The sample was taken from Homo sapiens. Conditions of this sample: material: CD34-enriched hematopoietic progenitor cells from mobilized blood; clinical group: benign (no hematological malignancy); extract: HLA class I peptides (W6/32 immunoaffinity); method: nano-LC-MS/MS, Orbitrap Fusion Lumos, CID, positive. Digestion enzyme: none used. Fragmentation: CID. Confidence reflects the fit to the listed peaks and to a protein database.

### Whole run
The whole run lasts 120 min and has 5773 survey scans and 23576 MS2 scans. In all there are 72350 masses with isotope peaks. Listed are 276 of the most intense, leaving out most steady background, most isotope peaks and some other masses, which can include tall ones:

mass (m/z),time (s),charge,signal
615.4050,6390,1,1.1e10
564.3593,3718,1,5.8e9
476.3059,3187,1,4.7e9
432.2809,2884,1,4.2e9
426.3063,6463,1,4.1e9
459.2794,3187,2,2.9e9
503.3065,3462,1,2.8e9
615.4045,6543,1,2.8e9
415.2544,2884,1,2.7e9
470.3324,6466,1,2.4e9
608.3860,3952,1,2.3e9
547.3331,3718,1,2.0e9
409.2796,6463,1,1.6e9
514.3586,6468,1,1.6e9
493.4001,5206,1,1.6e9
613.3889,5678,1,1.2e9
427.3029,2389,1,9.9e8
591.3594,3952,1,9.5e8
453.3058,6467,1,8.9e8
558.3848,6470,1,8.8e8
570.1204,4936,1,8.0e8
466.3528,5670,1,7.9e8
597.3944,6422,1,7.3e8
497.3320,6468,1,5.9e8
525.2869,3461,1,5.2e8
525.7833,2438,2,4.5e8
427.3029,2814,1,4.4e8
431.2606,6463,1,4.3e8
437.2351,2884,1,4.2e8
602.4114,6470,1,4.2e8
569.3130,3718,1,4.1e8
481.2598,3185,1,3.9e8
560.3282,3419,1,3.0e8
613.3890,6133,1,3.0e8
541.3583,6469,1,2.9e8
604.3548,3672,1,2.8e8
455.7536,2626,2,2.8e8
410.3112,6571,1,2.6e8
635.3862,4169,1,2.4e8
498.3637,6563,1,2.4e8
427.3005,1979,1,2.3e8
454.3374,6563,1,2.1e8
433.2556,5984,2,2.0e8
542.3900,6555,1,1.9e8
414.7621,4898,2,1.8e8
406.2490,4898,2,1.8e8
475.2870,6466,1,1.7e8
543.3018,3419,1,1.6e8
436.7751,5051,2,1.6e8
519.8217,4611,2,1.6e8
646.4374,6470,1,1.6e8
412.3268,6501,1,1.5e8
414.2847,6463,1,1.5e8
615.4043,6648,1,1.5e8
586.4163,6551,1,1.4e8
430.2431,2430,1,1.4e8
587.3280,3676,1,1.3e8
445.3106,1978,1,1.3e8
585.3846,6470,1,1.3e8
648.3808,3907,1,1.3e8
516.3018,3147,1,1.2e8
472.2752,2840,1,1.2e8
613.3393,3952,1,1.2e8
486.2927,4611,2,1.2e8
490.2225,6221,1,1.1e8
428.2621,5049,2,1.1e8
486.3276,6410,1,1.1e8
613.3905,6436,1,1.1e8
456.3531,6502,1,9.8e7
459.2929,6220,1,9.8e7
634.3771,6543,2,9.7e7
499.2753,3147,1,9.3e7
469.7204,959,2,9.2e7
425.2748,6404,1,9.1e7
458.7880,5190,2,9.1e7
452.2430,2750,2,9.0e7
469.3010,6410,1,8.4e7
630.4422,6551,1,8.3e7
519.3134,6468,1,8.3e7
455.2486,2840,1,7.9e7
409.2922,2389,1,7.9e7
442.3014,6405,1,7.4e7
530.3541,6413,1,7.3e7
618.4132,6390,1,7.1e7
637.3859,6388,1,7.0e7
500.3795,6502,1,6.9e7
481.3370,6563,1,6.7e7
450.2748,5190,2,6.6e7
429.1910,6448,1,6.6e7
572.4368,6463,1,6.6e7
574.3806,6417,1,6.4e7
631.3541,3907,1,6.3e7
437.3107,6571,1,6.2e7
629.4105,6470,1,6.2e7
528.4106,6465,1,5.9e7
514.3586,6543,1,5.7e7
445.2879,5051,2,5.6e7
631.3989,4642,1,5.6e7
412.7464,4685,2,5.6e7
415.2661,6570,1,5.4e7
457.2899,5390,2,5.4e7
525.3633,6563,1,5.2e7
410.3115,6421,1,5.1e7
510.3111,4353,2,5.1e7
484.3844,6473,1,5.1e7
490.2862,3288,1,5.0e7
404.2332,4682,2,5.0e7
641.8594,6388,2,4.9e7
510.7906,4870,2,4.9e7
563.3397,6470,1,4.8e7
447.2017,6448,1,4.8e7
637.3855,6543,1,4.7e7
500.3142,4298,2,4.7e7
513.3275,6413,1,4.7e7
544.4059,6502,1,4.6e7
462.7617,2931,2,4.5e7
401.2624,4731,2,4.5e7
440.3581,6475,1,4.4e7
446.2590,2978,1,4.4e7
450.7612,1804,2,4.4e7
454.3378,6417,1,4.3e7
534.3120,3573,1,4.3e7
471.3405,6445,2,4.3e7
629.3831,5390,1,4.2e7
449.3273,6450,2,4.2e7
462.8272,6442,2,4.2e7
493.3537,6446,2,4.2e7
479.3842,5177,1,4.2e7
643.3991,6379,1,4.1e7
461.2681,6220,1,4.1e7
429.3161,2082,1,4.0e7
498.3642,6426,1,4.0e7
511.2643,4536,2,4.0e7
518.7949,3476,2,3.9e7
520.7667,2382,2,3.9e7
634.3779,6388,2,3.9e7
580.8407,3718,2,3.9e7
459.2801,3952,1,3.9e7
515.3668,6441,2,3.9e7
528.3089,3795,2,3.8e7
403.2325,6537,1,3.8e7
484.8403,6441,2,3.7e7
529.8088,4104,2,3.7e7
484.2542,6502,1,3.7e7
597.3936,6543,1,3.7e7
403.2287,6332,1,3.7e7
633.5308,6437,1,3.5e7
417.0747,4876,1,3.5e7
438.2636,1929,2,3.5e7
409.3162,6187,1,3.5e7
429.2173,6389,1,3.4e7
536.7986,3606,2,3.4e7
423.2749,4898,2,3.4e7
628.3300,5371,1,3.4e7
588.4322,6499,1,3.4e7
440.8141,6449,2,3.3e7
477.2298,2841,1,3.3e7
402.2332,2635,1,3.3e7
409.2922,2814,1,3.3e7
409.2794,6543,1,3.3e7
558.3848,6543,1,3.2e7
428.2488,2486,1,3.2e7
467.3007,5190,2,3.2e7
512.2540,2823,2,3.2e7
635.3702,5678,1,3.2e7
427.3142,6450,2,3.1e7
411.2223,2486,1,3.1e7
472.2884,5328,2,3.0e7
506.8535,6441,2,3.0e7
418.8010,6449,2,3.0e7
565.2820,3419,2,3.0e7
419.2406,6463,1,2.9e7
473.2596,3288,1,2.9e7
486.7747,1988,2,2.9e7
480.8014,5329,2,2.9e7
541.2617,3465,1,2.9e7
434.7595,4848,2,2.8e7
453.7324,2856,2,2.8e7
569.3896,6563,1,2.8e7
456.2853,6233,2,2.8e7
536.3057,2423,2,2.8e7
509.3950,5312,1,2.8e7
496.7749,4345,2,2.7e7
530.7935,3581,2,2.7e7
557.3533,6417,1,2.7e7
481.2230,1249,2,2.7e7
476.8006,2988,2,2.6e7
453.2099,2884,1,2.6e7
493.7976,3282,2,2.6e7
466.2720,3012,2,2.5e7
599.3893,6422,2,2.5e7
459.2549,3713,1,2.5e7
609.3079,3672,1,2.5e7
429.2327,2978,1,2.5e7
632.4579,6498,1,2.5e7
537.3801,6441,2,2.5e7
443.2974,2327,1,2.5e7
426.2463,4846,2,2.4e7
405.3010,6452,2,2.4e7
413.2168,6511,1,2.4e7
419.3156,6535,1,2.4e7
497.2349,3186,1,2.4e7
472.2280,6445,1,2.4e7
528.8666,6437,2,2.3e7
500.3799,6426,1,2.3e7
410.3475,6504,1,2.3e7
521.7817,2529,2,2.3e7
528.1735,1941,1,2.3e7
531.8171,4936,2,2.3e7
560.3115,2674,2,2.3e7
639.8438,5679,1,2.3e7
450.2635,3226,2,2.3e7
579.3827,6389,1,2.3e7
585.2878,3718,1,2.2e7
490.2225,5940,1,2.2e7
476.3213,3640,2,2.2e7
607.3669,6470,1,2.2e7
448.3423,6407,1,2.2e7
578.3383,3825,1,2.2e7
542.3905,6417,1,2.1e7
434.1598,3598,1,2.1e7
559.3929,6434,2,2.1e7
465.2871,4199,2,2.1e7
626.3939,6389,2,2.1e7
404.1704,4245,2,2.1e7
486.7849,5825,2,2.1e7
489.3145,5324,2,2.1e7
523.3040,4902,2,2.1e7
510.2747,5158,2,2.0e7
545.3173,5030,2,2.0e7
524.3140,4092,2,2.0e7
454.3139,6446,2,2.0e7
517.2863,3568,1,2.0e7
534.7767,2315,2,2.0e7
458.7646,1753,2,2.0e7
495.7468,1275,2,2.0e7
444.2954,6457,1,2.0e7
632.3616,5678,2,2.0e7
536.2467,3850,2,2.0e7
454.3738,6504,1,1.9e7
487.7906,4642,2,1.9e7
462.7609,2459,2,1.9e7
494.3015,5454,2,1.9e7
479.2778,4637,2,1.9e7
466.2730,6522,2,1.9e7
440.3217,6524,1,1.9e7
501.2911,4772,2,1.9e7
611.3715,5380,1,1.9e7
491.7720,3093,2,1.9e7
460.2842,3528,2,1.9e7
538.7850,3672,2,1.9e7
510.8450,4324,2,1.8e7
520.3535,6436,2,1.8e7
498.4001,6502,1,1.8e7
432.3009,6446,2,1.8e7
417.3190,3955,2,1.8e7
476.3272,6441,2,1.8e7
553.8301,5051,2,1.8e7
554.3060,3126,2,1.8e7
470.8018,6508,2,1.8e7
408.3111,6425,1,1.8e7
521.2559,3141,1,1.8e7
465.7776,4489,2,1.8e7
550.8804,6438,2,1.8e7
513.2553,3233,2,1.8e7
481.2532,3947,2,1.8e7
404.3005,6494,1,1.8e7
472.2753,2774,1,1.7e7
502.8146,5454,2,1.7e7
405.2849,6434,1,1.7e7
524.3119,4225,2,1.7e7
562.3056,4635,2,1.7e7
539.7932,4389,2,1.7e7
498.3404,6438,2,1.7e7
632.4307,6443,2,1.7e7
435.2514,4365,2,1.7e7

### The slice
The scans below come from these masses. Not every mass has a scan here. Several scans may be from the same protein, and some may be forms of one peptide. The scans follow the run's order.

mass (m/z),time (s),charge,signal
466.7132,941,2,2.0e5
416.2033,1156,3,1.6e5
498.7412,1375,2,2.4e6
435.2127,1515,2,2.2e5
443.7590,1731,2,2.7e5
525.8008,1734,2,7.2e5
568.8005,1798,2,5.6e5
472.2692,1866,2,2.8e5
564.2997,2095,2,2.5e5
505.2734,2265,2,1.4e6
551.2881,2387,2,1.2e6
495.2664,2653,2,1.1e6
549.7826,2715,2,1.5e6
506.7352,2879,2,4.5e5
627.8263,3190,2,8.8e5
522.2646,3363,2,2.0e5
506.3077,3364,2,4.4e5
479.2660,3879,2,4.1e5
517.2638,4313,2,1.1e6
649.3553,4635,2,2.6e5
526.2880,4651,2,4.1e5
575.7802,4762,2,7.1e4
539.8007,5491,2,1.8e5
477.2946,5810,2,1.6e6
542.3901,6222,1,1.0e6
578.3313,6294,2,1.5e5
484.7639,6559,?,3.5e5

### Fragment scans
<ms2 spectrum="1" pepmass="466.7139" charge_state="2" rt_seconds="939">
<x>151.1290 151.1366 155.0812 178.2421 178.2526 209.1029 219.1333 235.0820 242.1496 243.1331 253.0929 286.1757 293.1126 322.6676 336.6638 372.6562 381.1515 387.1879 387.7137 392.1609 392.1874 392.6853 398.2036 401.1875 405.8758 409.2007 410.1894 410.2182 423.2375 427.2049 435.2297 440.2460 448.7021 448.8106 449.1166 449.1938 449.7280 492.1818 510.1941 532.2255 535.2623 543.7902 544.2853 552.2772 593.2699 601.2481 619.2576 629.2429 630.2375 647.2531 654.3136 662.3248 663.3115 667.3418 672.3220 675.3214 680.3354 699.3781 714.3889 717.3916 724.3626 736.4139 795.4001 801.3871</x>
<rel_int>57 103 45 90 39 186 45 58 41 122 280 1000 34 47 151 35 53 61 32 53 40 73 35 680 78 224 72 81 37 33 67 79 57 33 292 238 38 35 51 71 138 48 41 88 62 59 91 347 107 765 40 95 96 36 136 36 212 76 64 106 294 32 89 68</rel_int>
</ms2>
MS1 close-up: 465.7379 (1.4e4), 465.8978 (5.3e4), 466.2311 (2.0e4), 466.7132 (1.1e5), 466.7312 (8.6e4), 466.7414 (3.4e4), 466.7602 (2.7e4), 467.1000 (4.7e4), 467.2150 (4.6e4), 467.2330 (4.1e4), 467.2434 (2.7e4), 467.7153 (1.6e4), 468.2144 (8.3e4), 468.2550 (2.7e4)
Rank 1: DHQEHPGL
Conf.: secure
From: Golgin subfamily A member 8S (GOLGA8S, H3BPF8) (or a close relative)
Matched peaks:
mz,ion
286.18,y3
647.25,b5
629.24,b5-H2O
253.09,b2
409.20,y7^2
680.34,y6
663.31,y6-NH3
662.32,y6-H2O
619.26,a5
552.28,y5
532.23,internal HQEH
235.08,b2-H2O
381.15,b3
392.16,b7-H2O^2
510.19,b4
155.08,internal PG
423.24,y4
492.18,b4-H2O
372.66,b6^2

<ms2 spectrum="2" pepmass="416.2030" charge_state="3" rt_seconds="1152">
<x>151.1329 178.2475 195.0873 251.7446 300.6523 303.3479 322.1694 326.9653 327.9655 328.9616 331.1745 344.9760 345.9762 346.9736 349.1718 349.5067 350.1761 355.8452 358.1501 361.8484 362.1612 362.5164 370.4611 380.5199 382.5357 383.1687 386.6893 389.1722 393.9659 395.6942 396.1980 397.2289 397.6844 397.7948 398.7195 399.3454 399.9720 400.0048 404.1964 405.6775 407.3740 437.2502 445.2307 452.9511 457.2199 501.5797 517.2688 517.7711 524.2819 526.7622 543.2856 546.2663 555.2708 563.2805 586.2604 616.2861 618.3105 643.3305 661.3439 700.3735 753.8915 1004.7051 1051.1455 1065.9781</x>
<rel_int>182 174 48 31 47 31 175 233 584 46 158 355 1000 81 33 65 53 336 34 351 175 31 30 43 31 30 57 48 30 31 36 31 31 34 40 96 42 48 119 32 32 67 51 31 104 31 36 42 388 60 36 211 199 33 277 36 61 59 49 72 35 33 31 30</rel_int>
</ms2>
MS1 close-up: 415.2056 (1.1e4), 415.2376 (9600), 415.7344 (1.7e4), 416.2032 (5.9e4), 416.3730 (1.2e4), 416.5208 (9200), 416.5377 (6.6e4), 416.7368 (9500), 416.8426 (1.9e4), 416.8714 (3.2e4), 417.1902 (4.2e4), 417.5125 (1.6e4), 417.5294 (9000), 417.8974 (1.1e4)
Rank 1: HGYVEHSVRY
Conf.: secure
From: Haptoglobin (HP, P00738)
Matched peaks:
mz,ion
524.28,y4
586.26,b5
546.27,y9-H2O^2
555.27,y9^2
362.16,b6^2
322.17,y5-H2O^2
331.17,y5^2
457.22,b4
437.25,y3
526.76,y8^2
643.33,y5-H2O
386.69,y6-H2O^2
445.23,y7^2
661.34,y5
195.09,b2
358.15,b3
405.68,b7^2
395.69,y6^2

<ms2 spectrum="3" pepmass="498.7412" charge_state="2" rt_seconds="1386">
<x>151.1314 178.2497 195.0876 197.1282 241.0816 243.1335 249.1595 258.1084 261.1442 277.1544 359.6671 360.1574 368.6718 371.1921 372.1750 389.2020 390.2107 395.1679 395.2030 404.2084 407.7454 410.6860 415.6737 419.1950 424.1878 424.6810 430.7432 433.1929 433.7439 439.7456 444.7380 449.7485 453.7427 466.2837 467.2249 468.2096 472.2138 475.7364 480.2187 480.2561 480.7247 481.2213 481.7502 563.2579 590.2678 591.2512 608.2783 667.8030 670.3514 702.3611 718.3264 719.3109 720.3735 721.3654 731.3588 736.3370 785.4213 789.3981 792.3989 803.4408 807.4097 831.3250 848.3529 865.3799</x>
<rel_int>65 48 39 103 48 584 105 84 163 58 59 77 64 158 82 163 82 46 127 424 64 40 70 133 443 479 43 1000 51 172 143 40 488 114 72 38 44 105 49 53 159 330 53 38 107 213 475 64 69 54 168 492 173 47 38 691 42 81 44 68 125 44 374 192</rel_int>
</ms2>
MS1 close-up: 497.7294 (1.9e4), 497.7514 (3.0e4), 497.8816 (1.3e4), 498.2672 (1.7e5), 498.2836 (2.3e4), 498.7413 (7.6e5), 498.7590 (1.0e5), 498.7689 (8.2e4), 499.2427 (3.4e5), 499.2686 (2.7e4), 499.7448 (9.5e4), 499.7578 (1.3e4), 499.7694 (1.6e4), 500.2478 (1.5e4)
Rank 1: QHEGGVQEL
Conf.: secure
From: Nuclear migration protein nudC (NUDC, Q9Y266)
Matched peaks:
mz,ion
433.19,b8^2
736.34,b7
243.13,y2-H2O
719.31,b7-NH3
424.68,b8-NH3^2
608.28,b6
424.19,b8-H2O^2
848.35,b8-NH3
591.25,b6-NH3
865.38,b8
718.33,b7-H2O
389.20,y3
261.14,y2
371.19,y3-H2O
590.27,b6-H2O
258.11,internal QE
372.18,y3-NH3
360.16,b7-NH3^2
368.67,b7^2
359.67,b7-H2O^2
395.17,b3
731.36,y7

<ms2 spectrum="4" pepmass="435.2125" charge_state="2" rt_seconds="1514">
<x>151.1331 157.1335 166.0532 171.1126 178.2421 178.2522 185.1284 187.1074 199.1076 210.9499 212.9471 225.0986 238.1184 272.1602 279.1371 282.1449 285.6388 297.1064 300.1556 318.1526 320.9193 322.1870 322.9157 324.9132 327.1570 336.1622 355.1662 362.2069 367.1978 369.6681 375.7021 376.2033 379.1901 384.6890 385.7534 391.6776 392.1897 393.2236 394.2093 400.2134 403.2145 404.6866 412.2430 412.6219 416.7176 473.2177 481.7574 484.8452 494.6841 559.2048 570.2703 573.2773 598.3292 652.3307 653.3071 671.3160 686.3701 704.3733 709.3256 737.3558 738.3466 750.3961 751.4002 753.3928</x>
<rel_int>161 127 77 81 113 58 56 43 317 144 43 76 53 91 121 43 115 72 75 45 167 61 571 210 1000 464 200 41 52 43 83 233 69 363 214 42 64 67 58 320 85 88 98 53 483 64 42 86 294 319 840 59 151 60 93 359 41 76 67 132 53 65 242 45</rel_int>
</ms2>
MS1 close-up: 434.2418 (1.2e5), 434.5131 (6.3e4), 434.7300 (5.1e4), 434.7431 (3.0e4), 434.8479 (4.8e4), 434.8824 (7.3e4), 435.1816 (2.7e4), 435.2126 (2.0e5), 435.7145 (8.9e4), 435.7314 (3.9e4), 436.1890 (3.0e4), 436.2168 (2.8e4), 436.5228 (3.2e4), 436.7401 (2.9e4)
Rank 1: TPTPGHIM(ox)
Conf.: secure
From: Splicing factor 3B subunit 1 (SF3B1, O75533)
Matched peaks:
mz,ion
327.16,y6-H2O^2
570.27,y5
336.16,y6^2
384.69,y7^2
671.32,y6
199.11,b2
279.14,y2
285.64,y5^2
653.31,y6-H2O
272.16,a3
403.21,prec-CH4SO^2
171.11,a2
166.05,y1
704.37,b7
300.16,b3
473.22,y4
573.28,b6-H2O
282.14,b3-H2O

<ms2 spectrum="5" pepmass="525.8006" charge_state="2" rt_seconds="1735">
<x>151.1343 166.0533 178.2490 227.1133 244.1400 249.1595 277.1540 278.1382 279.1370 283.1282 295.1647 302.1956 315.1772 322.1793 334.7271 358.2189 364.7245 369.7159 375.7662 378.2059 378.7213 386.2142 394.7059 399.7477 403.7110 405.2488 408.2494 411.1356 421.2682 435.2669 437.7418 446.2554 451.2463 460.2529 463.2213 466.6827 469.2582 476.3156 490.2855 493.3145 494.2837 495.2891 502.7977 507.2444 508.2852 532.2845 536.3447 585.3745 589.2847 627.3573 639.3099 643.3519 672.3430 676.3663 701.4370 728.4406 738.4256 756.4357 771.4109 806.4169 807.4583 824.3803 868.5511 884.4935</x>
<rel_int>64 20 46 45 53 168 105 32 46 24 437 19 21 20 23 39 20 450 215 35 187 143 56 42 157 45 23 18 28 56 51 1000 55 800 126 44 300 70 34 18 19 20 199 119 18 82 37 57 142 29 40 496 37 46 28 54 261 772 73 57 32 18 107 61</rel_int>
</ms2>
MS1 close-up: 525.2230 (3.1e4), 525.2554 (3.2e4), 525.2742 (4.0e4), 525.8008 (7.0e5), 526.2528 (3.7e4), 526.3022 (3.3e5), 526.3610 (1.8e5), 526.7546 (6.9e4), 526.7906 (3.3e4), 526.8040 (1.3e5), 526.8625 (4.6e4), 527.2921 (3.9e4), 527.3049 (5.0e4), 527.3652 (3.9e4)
Rank 1: SRAAEKLYL
Conf.: secure
From: Signal recognition particle 9 kDa protein (SRP9, P49458)
Matched peaks:
mz,ion
460.25,b8^2
756.44,b7
643.35,b6
369.72,b7-H2O^2
295.16,y2
738.43,b7-H2O
378.72,b7^2
386.21,b4
277.15,y2-H2O
451.25,b8-H2O^2
728.44,a7
244.14,b2
227.11,b2-NH3
405.25,internal KLY
358.22,a4
536.34,y4
807.46,y7
408.25,y3
315.18,b3
322.18,b6^2

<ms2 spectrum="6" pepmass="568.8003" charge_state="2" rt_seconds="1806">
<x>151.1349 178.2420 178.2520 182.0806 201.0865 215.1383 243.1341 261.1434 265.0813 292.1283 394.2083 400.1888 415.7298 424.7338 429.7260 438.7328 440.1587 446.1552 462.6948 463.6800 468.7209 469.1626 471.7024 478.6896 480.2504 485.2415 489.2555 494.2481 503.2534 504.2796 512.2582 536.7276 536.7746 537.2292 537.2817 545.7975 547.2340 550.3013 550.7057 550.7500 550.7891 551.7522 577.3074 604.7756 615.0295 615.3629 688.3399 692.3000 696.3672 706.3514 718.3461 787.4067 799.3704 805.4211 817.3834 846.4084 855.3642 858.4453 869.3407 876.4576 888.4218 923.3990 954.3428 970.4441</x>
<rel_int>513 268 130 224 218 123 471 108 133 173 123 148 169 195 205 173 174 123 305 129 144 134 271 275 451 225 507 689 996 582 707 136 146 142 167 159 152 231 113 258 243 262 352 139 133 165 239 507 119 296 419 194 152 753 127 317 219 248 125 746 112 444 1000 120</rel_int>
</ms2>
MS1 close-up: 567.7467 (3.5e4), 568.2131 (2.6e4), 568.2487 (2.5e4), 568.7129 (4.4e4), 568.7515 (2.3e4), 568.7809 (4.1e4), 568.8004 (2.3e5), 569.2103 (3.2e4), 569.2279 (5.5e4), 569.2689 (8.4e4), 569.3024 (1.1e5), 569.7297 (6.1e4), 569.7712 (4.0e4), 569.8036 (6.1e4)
Rank 1: ERYKEVAEL
Conf.: secure
From: Spectrin beta chain, non-erythrocytic 1 (SPTBN1, Q01082)
Matched peaks:
mz,ion
503.25,b8^2
805.42,b6
876.46,b7
494.25,b8-H2O^2
504.28,y8^2
243.13,y2-H2O
577.31,b4
706.35,b5
858.45,b7-H2O
688.34,b5-H2O
429.73,b7-H2O^2
787.41,b6-H2O
438.73,b7^2
394.21,b6-H2O^2
261.14,y2

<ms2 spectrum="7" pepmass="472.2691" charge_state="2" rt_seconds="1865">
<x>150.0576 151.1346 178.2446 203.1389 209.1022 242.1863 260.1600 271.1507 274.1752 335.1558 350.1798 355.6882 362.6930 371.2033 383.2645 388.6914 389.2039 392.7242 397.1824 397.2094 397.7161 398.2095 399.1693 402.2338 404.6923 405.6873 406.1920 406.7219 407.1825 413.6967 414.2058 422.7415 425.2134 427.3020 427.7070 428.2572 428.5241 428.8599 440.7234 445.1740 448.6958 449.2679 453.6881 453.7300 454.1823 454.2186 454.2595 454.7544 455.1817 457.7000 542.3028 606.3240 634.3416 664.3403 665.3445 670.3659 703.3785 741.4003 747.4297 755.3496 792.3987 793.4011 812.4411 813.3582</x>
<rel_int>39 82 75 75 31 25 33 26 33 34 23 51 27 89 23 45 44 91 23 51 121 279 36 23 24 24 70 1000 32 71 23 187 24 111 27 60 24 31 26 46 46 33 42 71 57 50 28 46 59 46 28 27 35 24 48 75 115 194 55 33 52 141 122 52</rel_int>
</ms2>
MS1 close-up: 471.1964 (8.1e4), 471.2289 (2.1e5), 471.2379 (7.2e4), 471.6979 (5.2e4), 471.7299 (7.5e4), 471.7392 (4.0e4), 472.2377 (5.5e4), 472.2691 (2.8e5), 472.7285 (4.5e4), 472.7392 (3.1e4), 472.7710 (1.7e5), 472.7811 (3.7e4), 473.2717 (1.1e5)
Rank 1: NRLSAQAAL
Conf.: favoured
Also possible: REQQKAAL [outside chance]
The fragments do not clearly separate these candidates.
From: Cyclin-dependent kinase 14 (CDK14, O94921), if the peptide is right
Matched peaks (top candidate):
mz,ion
406.72,b8^2
398.21,b8-NH3^2
741.40,b7
812.44,b8
397.72,b8-H2O^2
371.20,b7^2
670.37,b6
203.14,y2
274.18,y3
542.30,b5
362.69,b7-NH3^2
271.15,b2
402.23,y4

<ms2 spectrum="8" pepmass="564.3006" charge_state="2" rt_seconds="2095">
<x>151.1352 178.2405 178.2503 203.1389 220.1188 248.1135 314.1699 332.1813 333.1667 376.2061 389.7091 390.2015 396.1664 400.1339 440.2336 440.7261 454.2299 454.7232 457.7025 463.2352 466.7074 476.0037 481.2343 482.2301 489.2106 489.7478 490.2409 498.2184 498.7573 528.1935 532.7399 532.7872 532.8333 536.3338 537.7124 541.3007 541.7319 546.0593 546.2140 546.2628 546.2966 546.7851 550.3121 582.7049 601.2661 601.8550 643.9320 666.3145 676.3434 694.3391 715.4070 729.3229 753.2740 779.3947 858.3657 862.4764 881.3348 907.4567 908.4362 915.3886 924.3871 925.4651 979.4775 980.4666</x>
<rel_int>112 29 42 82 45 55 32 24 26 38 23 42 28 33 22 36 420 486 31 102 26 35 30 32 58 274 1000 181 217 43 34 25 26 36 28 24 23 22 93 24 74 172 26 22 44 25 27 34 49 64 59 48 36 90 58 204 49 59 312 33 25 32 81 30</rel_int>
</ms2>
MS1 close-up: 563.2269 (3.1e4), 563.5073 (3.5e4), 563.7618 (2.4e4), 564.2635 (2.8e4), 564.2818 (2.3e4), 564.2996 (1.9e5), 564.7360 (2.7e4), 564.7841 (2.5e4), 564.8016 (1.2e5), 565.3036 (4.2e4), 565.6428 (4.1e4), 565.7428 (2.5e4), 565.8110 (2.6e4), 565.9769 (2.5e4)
Rank 1: QHFRNLEAL
Conf.: secure
From: X-ray repair cross-complementing protein 6 (XRCC6, P12956)
Matched peaks:
mz,ion
490.24,b8-NH3^2
454.72,b7-NH3^2
454.23,b7-H2O^2
908.44,b7-NH3
489.75,b8-H2O^2
498.76,b8^2
862.48,y7
463.24,b7^2
779.39,b6-NH3
203.14,y2
979.48,b8-NH3
715.41,y6
907.46,b7-H2O
248.11,b2-H2O
390.20,b6-NH3^2
666.31,b5-NH3
925.47,b7
314.17,y3-H2O
396.17,b3-NH3
333.17,b5-H2O^2
541.30,y5-H2O
332.18,y3
389.71,b6-H2O^2

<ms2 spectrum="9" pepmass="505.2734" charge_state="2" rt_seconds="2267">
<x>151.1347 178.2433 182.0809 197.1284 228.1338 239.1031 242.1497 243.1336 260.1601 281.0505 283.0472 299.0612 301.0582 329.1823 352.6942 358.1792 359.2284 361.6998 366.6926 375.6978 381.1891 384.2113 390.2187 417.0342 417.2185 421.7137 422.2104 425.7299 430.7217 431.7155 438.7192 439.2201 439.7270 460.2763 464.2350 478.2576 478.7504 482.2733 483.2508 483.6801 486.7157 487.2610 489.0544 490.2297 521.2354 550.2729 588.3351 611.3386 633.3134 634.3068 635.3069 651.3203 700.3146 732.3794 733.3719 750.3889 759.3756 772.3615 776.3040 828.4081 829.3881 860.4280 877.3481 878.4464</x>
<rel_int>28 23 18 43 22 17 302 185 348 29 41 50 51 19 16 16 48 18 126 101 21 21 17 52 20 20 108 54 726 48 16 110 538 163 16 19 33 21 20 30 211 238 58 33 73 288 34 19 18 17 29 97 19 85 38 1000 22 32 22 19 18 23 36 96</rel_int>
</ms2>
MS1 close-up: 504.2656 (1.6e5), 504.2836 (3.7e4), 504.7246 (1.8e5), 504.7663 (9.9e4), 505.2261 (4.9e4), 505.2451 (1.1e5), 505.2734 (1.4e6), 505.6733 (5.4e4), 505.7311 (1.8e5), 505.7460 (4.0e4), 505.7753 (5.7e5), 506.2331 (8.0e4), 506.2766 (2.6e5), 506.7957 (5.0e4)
Rank 1: GHNLQTVQL
Conf.: secure
From: Spectrin beta chain, non-erythrocytic 1 (SPTBN1, Q01082)
Matched peaks:
mz,ion
750.39,b7
430.72,b8-H2O^2
439.73,b8^2
260.16,y2
242.15,y2-H2O
550.27,b5
243.13,y2-NH3
460.28,y4
366.69,b7-H2O^2
422.21,b4
375.70,b7^2
651.32,b6
878.45,b8
732.38,b7-H2O
359.23,y3
588.34,y5
860.43,b8-H2O
228.13,internal NL
329.18,internal QTV
633.31,b6-H2O
Probably co-isolated: YPTQPGQGY [z=2] - y1 182.08, y2 239.10, b4 490.23, y5 521.24, b7 772.36, b8 829.39

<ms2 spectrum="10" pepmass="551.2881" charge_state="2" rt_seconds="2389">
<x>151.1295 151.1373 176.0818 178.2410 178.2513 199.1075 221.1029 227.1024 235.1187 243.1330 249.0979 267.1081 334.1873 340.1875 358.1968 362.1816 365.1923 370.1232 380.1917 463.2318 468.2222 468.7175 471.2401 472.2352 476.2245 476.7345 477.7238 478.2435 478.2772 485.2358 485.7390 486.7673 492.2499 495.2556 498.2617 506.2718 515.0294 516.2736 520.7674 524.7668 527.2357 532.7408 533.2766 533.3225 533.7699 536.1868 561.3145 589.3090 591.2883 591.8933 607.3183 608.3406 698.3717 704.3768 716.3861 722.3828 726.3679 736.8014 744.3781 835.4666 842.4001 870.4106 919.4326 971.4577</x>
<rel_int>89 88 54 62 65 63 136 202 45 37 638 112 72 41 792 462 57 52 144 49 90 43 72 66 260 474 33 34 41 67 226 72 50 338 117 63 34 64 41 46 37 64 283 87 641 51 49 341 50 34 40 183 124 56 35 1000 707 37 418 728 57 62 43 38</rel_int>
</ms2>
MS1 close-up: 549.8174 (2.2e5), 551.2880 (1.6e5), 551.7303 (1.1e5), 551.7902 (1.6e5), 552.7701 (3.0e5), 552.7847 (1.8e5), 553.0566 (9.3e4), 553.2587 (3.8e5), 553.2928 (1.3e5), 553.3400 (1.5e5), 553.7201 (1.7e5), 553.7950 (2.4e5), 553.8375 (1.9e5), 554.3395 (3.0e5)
Rank 1: EHINLHPEL
Conf.: secure
From: DNA topoisomerase 1 (TOP1, P11387)
Matched peaks:
mz,ion
722.38,y6
358.20,y3
835.47,y7
726.37,b6-H2O
249.10,b2-H2O
476.73,b8-H2O^2
362.18,b3-H2O
744.38,b6
589.31,b5-H2O
495.26,y4
476.22,b4-H2O
485.74,b8^2
227.10,internal PE
608.34,y5
380.19,b3
267.11,b2
486.77,y8^2
199.11,internal PE-CO
365.19,internal HIN
704.38,y6-H2O
235.12,internal HP
478.28,internal HINL
340.19,y3-H2O
607.32,b5
243.13,y2-H2O
716.39,a6

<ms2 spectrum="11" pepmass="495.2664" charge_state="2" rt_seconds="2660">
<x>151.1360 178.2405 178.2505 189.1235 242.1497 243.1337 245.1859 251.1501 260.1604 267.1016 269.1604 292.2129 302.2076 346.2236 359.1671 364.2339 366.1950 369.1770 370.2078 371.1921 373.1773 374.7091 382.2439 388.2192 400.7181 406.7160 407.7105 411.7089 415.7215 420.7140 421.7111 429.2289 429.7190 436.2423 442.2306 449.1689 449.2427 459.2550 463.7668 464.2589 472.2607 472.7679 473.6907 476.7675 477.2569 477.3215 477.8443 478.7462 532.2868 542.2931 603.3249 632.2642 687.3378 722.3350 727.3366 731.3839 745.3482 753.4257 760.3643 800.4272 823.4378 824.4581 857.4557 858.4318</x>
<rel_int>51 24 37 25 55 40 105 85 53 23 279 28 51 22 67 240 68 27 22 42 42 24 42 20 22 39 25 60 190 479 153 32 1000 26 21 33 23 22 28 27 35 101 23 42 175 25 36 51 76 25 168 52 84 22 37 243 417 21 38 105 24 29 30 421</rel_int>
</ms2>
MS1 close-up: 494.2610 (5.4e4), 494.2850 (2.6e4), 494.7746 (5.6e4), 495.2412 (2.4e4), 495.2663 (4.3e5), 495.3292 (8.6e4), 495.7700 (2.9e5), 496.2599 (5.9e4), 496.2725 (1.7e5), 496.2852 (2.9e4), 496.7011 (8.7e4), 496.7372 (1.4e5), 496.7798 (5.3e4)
Rank 1: SRDEGSLLL
Conf.: favoured
From: Leucine-rich repeat-containing protein 41 (LRRC41, Q15345), if the peptide is right
Matched peaks:
mz,ion
429.72,b8^2
420.71,b8-H2O^2
858.43,b8
745.35,b7
245.19,y2
359.17,b3
632.26,b6
373.18,b7^2
727.34,b7-H2O
Probably co-isolated: FRDIAQQL [z=2] - y2 260.16, y3 388.22, y4 459.26, b4 532.29, b5 603.32, b6 731.38

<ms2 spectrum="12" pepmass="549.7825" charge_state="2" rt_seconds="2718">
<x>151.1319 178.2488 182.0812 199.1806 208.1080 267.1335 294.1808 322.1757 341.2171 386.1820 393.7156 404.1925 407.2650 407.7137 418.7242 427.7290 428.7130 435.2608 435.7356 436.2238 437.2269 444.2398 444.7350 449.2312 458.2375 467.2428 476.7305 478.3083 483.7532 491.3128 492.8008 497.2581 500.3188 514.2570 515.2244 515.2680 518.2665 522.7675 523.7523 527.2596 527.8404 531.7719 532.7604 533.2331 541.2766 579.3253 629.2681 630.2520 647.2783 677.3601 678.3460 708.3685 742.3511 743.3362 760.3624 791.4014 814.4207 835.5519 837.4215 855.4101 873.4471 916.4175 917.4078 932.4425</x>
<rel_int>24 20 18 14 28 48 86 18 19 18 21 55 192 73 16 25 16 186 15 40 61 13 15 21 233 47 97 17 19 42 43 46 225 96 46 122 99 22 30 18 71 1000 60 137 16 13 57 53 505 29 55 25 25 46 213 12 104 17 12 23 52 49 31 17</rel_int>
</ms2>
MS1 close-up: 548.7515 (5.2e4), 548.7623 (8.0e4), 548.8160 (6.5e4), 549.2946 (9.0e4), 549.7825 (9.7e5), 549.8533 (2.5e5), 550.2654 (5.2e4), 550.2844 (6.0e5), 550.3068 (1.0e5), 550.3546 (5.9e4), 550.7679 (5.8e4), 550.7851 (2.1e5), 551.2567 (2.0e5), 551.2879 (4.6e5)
Rank 1: QPILNEHTF
Conf.: secure
From: Haptoglobin (HP, P00738) (or a close relative)
Matched peaks:
mz,ion
647.28,y5
458.24,b8-H2O^2
760.36,y6
435.26,b4-NH3
533.23,y4
814.42,b7-H2O
407.71,b7-H2O^2
437.23,y7^2
629.27,y5-H2O
404.19,y3
678.35,b6-NH3
630.25,y5-NH3
873.45,y7
267.13,y2
467.24,b8^2
515.22,y4-H2O
743.34,y6-NH3
677.36,b6-H2O
208.11,b2-H2O
742.35,y6-H2O
341.22,internal ILN
386.18,y3-H2O
322.18,b3-NH3
428.71,y7-NH3^2

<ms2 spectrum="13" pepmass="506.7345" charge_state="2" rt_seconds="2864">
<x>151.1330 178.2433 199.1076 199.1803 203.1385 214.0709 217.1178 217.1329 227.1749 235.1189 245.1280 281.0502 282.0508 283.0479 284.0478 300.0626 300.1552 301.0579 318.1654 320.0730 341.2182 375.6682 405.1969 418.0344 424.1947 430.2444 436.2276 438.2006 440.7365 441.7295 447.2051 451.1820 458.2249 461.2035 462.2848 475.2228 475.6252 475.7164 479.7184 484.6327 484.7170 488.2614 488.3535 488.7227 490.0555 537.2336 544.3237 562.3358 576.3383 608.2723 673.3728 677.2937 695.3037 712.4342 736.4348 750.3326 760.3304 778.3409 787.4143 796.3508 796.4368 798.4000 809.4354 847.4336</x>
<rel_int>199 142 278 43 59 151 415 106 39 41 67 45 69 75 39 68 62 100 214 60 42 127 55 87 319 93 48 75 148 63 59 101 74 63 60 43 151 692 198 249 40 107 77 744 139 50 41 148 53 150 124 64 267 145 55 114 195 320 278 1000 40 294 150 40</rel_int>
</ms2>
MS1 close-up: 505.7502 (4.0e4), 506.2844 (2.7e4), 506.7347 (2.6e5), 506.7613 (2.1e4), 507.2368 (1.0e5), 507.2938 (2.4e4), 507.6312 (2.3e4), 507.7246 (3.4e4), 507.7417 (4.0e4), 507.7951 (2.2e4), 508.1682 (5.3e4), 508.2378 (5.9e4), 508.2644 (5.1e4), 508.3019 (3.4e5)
Rank 1: FPYEASTPT
Conf.: secure
From: Lamina-associated polypeptide 2, isoforms beta/gamma (TMPO, P42167)
Matched peaks:
mz,ion
796.35,b7
217.12,y2
778.34,b7-H2O
199.11,y2-H2O
695.30,b6
318.17,y3
608.27,b5
750.33,y7-H2O
217.13,a2
451.18,internal YEAS
458.22,y5-H2O
245.13,b2
677.29,b6-H2O
461.20,internal PYEA
300.16,y3-H2O
405.20,y4
537.23,b4

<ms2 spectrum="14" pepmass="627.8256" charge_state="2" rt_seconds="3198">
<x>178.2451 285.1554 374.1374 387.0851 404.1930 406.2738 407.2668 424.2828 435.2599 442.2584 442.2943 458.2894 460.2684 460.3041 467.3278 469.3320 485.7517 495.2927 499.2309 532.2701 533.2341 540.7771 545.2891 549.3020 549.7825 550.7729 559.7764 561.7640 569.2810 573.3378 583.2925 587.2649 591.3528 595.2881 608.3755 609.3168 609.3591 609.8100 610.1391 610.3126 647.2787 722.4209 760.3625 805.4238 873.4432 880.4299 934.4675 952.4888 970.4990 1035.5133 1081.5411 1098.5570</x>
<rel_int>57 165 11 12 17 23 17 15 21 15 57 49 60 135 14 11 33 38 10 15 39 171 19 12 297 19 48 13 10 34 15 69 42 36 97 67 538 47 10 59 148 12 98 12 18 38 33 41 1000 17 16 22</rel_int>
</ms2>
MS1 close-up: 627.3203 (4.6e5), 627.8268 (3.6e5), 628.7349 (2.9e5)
Against scan 12, this peptide measures about 156.09 Da heavier. The peaks in common include that scan's y3, y4, y5, y6 and y7. Moved by the same mass, divided by the ion's charge: scan 12's b8^2 to 545.29 (b10^2 here).
Rank 1: GVQPILNEHTF
Conf.: secure
From: Haptoglobin (HP, P00738) (or a close relative)
Matched peaks:
mz,ion
970.50,y8
549.78,y9^2
540.78,y9-H2O^2
285.16,b3
647.28,y5
760.36,y6
608.38,b6
591.35,b6-NH3
952.49,y8-H2O
533.23,y4
495.29,b5
485.75,y8^2
1098.56,y9
545.29,b10^2
873.44,y7
404.19,y3
1081.54,y9-NH3
722.42,b7

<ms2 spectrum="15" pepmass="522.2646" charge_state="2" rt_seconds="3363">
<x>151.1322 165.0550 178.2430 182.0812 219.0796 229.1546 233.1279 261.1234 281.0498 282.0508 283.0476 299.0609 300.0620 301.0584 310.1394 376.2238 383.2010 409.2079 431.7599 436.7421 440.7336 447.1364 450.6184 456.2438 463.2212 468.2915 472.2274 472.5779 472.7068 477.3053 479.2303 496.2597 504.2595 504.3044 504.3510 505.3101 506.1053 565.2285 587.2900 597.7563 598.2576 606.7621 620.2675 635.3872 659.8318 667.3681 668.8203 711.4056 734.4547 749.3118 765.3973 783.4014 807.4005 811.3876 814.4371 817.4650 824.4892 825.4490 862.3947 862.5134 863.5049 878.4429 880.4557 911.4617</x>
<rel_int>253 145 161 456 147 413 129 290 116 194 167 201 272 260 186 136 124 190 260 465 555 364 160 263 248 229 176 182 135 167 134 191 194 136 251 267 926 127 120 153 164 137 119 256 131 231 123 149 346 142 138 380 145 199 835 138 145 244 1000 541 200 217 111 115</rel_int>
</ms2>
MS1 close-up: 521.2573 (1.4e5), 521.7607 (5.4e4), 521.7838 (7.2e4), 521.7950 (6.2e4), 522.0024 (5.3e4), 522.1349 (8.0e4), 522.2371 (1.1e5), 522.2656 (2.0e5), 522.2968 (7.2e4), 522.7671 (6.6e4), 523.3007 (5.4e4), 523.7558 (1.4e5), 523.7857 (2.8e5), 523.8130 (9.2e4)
Rank 1: YPSSLMKAF
Conf.: secure
From: Protein NYNRIN (NYNRIN, Q9P2P1)
Matched peaks:
mz,ion
440.73,y8^2
783.40,y7
261.12,b2
878.44,b8
496.26,y4
807.40,b7
765.40,y7-H2O
479.23,y4-NH3
233.13,a2
383.20,y7-H2O^2
880.46,y8

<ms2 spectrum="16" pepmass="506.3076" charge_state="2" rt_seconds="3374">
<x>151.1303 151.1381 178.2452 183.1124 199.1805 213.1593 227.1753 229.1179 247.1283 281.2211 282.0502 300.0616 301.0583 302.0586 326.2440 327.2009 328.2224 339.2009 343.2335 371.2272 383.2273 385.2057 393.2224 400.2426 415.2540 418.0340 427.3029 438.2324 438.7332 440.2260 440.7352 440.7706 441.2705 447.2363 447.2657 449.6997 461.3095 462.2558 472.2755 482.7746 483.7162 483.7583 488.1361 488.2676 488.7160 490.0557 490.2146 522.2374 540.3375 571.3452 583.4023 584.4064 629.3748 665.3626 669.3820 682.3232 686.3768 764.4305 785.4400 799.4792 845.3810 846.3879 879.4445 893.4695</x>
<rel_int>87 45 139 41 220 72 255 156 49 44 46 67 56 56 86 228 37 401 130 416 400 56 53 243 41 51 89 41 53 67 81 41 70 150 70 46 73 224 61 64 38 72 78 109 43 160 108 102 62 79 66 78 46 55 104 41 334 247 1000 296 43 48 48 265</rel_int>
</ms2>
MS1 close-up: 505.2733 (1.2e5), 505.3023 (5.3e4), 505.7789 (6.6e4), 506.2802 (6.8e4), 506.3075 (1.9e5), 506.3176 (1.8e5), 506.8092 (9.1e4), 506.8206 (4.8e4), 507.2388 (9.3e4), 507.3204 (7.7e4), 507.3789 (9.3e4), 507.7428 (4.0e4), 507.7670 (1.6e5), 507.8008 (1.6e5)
Rank 1: LLVDVEPKV
Conf.: secure
From: Small nuclear ribonucleoprotein Sm D1 (SNRPD1, P62314)
Matched peaks:
mz,ion
785.44,y7
686.38,y6
227.18,b2
199.18,a2
343.23,y3
669.38,b6
326.24,b3
571.35,y5
441.27,b4
540.34,b5
472.28,y4
393.22,y7^2

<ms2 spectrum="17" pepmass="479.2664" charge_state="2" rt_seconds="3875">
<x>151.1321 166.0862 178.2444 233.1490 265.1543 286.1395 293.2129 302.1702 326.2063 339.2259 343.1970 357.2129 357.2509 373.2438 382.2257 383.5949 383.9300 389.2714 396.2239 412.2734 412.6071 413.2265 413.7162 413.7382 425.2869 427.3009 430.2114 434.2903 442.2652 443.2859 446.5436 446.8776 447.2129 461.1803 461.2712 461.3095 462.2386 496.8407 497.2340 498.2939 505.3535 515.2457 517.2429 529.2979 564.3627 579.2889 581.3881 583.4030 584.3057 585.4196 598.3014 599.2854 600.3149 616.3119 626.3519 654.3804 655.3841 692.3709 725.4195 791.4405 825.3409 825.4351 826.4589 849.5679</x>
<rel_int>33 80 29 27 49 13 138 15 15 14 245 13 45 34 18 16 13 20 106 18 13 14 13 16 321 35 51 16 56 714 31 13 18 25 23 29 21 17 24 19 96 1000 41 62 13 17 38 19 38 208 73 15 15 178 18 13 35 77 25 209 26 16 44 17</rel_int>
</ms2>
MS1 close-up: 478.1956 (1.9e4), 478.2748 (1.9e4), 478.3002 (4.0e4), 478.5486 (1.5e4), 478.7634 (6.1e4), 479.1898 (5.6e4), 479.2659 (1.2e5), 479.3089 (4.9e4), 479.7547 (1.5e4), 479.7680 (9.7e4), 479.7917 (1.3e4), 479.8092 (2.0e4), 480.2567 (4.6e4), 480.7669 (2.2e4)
Rank 1: TQDAVPLTL
Conf.: outside chance
From: Fumarate hydratase, mitochondrial (FH, P07954), if the peptide is right
Matched peaks:
mz,ion
515.25,b5
443.29,y4
233.15,y2
497.23,b5-H2O
286.14,internal DAV

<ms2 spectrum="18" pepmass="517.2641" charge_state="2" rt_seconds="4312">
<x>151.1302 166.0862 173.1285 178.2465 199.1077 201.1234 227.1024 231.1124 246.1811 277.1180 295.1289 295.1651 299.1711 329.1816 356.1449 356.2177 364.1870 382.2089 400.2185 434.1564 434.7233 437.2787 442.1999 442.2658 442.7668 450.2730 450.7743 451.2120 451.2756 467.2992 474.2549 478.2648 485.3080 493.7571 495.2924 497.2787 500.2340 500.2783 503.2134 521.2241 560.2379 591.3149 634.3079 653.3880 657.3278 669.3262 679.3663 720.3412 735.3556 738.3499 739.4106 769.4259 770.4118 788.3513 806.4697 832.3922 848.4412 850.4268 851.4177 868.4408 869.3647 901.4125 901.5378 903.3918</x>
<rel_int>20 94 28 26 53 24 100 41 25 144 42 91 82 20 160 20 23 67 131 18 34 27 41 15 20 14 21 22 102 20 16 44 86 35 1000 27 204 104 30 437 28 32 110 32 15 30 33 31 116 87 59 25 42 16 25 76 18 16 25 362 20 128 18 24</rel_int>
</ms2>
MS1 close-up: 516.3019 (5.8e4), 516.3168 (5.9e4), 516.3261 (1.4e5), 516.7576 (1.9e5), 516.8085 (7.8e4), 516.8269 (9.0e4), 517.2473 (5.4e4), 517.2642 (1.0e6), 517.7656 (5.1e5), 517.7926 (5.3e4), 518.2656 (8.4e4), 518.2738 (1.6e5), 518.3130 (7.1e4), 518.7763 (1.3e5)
Rank 1: NAITLPEEF
Conf.: secure
From: Double-strand-break repair protein rad21 homolog (RAD21, O60216) (or a close relative)
Matched peaks:
mz,ion
495.29,b5-H2O
521.22,y4
868.44,b8
356.14,internal PEE
277.12,y2-H2O
400.22,b4
735.36,y6
634.31,y5
227.10,internal PE
166.09,y1
299.17,b3
382.21,b4-H2O
199.11,internal PE-CO
295.13,y2
503.21,y4-H2O
851.42,b8-NH3
848.44,y7
850.43,b8-H2O
Probably co-isolated: TVYGGLM(ox)YI [z=2] - b2 201.12, y2 295.17, b3 364.19, y3 442.20, b6 591.31, y6 669.33, b7 738.35, y7 832.39, b8 901.41

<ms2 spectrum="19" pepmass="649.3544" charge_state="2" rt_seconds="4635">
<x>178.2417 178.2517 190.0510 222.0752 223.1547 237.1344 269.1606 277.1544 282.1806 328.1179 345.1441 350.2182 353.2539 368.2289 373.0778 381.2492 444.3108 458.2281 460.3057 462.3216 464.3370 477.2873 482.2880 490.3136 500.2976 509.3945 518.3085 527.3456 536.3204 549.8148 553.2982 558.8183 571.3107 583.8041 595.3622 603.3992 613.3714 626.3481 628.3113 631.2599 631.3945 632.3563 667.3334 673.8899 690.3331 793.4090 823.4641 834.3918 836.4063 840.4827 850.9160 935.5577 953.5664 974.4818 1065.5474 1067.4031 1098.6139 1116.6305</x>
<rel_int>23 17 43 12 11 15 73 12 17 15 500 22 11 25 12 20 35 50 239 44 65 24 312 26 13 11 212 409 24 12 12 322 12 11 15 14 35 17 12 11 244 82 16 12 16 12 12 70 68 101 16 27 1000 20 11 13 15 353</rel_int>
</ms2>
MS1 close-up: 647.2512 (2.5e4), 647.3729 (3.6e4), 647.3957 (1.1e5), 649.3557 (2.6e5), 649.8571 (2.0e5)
Rank 1: IPITSNTLIYY
Conf.: secure
From: Caspase recruitment domain-containing protein 8 (CARD8, Q9Y2G2)
Matched peaks:
mz,ion
953.57,b9
345.14,y2
1116.63,b10
840.48,b8
458.23,y3
935.56,b9-H2O
974.48,y8
626.35,b6
1098.61,b10-H2O
571.31,y4
277.15,internal IY
553.30,y4-H2O

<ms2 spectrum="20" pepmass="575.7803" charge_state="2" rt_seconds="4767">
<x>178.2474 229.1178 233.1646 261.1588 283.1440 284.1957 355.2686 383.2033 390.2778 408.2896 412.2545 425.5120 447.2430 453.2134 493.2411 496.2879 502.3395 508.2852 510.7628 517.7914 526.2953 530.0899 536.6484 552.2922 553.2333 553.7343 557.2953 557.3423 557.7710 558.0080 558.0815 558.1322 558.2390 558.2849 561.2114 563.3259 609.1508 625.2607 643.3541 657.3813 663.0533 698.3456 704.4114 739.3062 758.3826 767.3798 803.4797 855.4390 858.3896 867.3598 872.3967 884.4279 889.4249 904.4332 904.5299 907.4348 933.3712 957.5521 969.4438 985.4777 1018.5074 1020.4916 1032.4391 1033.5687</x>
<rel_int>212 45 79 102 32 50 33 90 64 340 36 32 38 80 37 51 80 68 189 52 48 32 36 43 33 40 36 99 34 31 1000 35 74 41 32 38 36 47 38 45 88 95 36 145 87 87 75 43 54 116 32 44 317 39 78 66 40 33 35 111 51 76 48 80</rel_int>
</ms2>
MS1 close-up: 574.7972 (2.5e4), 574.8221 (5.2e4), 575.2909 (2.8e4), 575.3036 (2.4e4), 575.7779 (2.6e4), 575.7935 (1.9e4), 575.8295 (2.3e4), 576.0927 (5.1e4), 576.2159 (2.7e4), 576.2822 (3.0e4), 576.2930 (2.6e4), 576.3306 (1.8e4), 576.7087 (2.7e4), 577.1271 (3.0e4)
Rank 1: GLIQNGDWTF
Conf.: secure
From: HLA class II histocompatibility antigen, DRB1 beta chain (HLA-DRB1, P01911) (or a close relative)
Matched peaks:
mz,ion
739.31,y6
867.36,y7
985.48,b9
698.35,b7
453.21,y3
508.29,b5-H2O
284.20,b3
526.30,b5
625.26,y5
884.43,b8
412.25,b4
Probably co-isolated: FLMDFIHQV [z=2] - b2 261.16, y3 383.20, y4 496.29, y5 643.35, y6 758.38, b6 767.38, y7 889.42, b7 904.43

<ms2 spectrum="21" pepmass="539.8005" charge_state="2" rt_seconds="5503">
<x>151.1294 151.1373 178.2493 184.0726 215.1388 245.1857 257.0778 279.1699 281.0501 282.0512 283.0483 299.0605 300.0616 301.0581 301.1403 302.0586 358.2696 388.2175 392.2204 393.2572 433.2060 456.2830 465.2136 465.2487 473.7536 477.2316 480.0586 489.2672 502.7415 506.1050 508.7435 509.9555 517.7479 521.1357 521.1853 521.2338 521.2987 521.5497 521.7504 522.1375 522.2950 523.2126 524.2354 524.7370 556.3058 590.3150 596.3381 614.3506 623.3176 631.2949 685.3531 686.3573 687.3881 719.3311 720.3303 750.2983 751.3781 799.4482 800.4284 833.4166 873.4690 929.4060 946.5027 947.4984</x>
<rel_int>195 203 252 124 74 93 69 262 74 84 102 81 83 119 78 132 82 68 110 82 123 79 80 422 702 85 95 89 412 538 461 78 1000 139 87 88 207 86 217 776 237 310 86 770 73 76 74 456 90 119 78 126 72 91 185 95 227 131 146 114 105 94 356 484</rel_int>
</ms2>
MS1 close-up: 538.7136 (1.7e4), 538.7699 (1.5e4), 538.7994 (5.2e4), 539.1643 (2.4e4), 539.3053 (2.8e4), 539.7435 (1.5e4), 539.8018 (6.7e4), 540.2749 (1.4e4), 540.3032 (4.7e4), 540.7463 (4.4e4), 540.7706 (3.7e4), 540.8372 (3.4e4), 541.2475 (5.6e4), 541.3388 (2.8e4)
Rank 1: TIIQGTWFL
Conf.: secure
From: Obscurin-like protein 1 (OBSL1, O75147)
Matched peaks:
mz,ion
947.50,b8
614.35,b6
465.25,y3
279.17,y2
751.38,y6
800.43,b7
623.32,y5
456.28,b4
596.34,b6-H2O
215.14,b2

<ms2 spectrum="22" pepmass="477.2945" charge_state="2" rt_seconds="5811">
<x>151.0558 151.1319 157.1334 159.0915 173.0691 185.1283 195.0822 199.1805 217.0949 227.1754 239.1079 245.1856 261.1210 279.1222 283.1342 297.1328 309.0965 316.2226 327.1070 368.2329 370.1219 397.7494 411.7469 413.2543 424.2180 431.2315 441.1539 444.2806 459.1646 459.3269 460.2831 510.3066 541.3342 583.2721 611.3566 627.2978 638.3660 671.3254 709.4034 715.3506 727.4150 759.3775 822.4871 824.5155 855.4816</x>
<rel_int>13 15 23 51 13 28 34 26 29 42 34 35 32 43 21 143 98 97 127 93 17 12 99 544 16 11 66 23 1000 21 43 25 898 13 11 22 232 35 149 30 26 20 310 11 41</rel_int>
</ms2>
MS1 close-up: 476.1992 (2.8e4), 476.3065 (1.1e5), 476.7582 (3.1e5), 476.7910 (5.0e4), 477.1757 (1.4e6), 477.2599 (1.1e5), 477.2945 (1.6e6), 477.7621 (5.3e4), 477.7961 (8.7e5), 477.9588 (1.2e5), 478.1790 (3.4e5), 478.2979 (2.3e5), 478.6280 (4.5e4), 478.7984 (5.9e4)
Rank 1: LLWPGAALL
Conf.: secure
From: Linker for activation of T-cells family member 2 (LAT2, Q9GZY6)
Matched peaks:
mz,ion
541.33,y6
413.25,b3
822.49,b8
638.37,b6
709.40,b7
316.22,y3
159.09,imm(W)
227.18,b2
245.19,y2
185.13,internal AL
727.42,y7
199.18,a2
510.31,b4
444.28,y5
157.13,internal AL-CO

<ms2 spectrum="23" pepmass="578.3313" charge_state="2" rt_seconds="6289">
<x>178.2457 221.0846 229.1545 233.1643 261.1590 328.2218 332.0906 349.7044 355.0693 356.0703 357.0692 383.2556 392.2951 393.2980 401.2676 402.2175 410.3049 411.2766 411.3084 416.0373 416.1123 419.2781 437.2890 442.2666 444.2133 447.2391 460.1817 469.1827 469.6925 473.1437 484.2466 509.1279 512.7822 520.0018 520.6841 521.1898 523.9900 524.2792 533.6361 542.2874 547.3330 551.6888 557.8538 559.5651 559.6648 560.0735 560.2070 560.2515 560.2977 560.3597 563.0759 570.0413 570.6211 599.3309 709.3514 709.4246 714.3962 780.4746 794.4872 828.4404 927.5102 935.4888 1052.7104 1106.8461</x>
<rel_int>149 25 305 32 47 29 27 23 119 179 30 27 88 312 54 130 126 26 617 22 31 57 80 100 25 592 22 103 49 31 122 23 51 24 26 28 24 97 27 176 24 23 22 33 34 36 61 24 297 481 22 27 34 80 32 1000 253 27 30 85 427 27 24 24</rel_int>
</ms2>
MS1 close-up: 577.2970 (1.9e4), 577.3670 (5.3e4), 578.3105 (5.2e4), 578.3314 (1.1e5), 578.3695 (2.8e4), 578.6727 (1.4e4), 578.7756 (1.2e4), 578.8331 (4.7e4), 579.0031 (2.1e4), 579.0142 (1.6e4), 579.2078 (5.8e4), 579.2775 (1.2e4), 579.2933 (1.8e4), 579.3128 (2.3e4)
Rank 1: FLWPGLNVPL
Conf.: secure
From: Small ribosomal subunit protein uS5m (MRPS5, P82675)
Matched peaks:
mz,ion
709.42,y7
447.24,b3
927.51,b8
229.15,y2
714.40,b6
442.27,y4
828.44,b7
261.16,b2
233.16,a2
328.22,y3

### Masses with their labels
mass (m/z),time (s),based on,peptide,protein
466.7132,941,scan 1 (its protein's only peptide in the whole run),DHQEHPGL,GOLGA8S (or a close relative) (rests on one peptide)
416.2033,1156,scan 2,HGYVEHSVRY,HP
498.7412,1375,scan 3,QHEGGVQEL,NUDC
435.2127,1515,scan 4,TPTPGHIM(ox),SF3B1
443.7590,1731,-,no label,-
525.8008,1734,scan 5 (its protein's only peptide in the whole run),SRAAEKLYL,SRP9 (rests on one peptide)
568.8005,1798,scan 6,ERYKEVAEL,SPTBN1
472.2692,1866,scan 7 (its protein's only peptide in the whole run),NRLSAQAAL (uncertain),"CDK14, if the peptide is right (rests on one peptide)"
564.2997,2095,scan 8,QHFRNLEAL,XRCC6
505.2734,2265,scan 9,GHNLQTVQL,SPTBN1
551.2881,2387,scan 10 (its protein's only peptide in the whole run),EHINLHPEL,TOP1 (rests on one peptide)
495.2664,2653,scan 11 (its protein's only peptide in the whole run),SRDEGSLLL (uncertain),"LRRC41, if the peptide is right (rests on one peptide)"
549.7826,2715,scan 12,QPILNEHTF,HP (or a close relative)
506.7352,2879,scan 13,FPYEASTPT,TMPO
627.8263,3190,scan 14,GVQPILNEHTF,HP (or a close relative)
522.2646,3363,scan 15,YPSSLMKAF,NYNRIN
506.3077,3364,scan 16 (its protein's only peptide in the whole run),LLVDVEPKV,SNRPD1 (rests on one peptide)
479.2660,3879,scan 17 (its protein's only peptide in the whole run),TQDAVPLTL (only a guess),"FH, if the peptide is right (rests on one peptide)"
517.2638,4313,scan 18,NAITLPEEF,RAD21 (or a close relative)
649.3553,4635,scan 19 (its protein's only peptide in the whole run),IPITSNTLIYY,CARD8 (rests on one peptide)
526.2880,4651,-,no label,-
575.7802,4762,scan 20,GLIQNGDWTF,HLA-DRB1 (or a close relative)
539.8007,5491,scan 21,TIIQGTWFL,OBSL1
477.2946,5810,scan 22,LLWPGAALL,LAT2
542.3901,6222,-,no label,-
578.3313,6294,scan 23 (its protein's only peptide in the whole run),FLWPGLNVPL,MRPS5 (rests on one peptide)
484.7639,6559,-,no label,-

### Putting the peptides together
- Scans 2, 12 and 14: 3 peptides of Haptoglobin (HP, P00738). These scans cover residues 41-50 and 329-339 of its 406 residues. 2 of the peptides could also come from a close relative.
- Scans 6 and 9: 2 peptides of Spectrin beta chain, non-erythrocytic 1 (SPTBN1, Q01082). These scans cover residues 829-837 and 1514-1522 of its 2364 residues.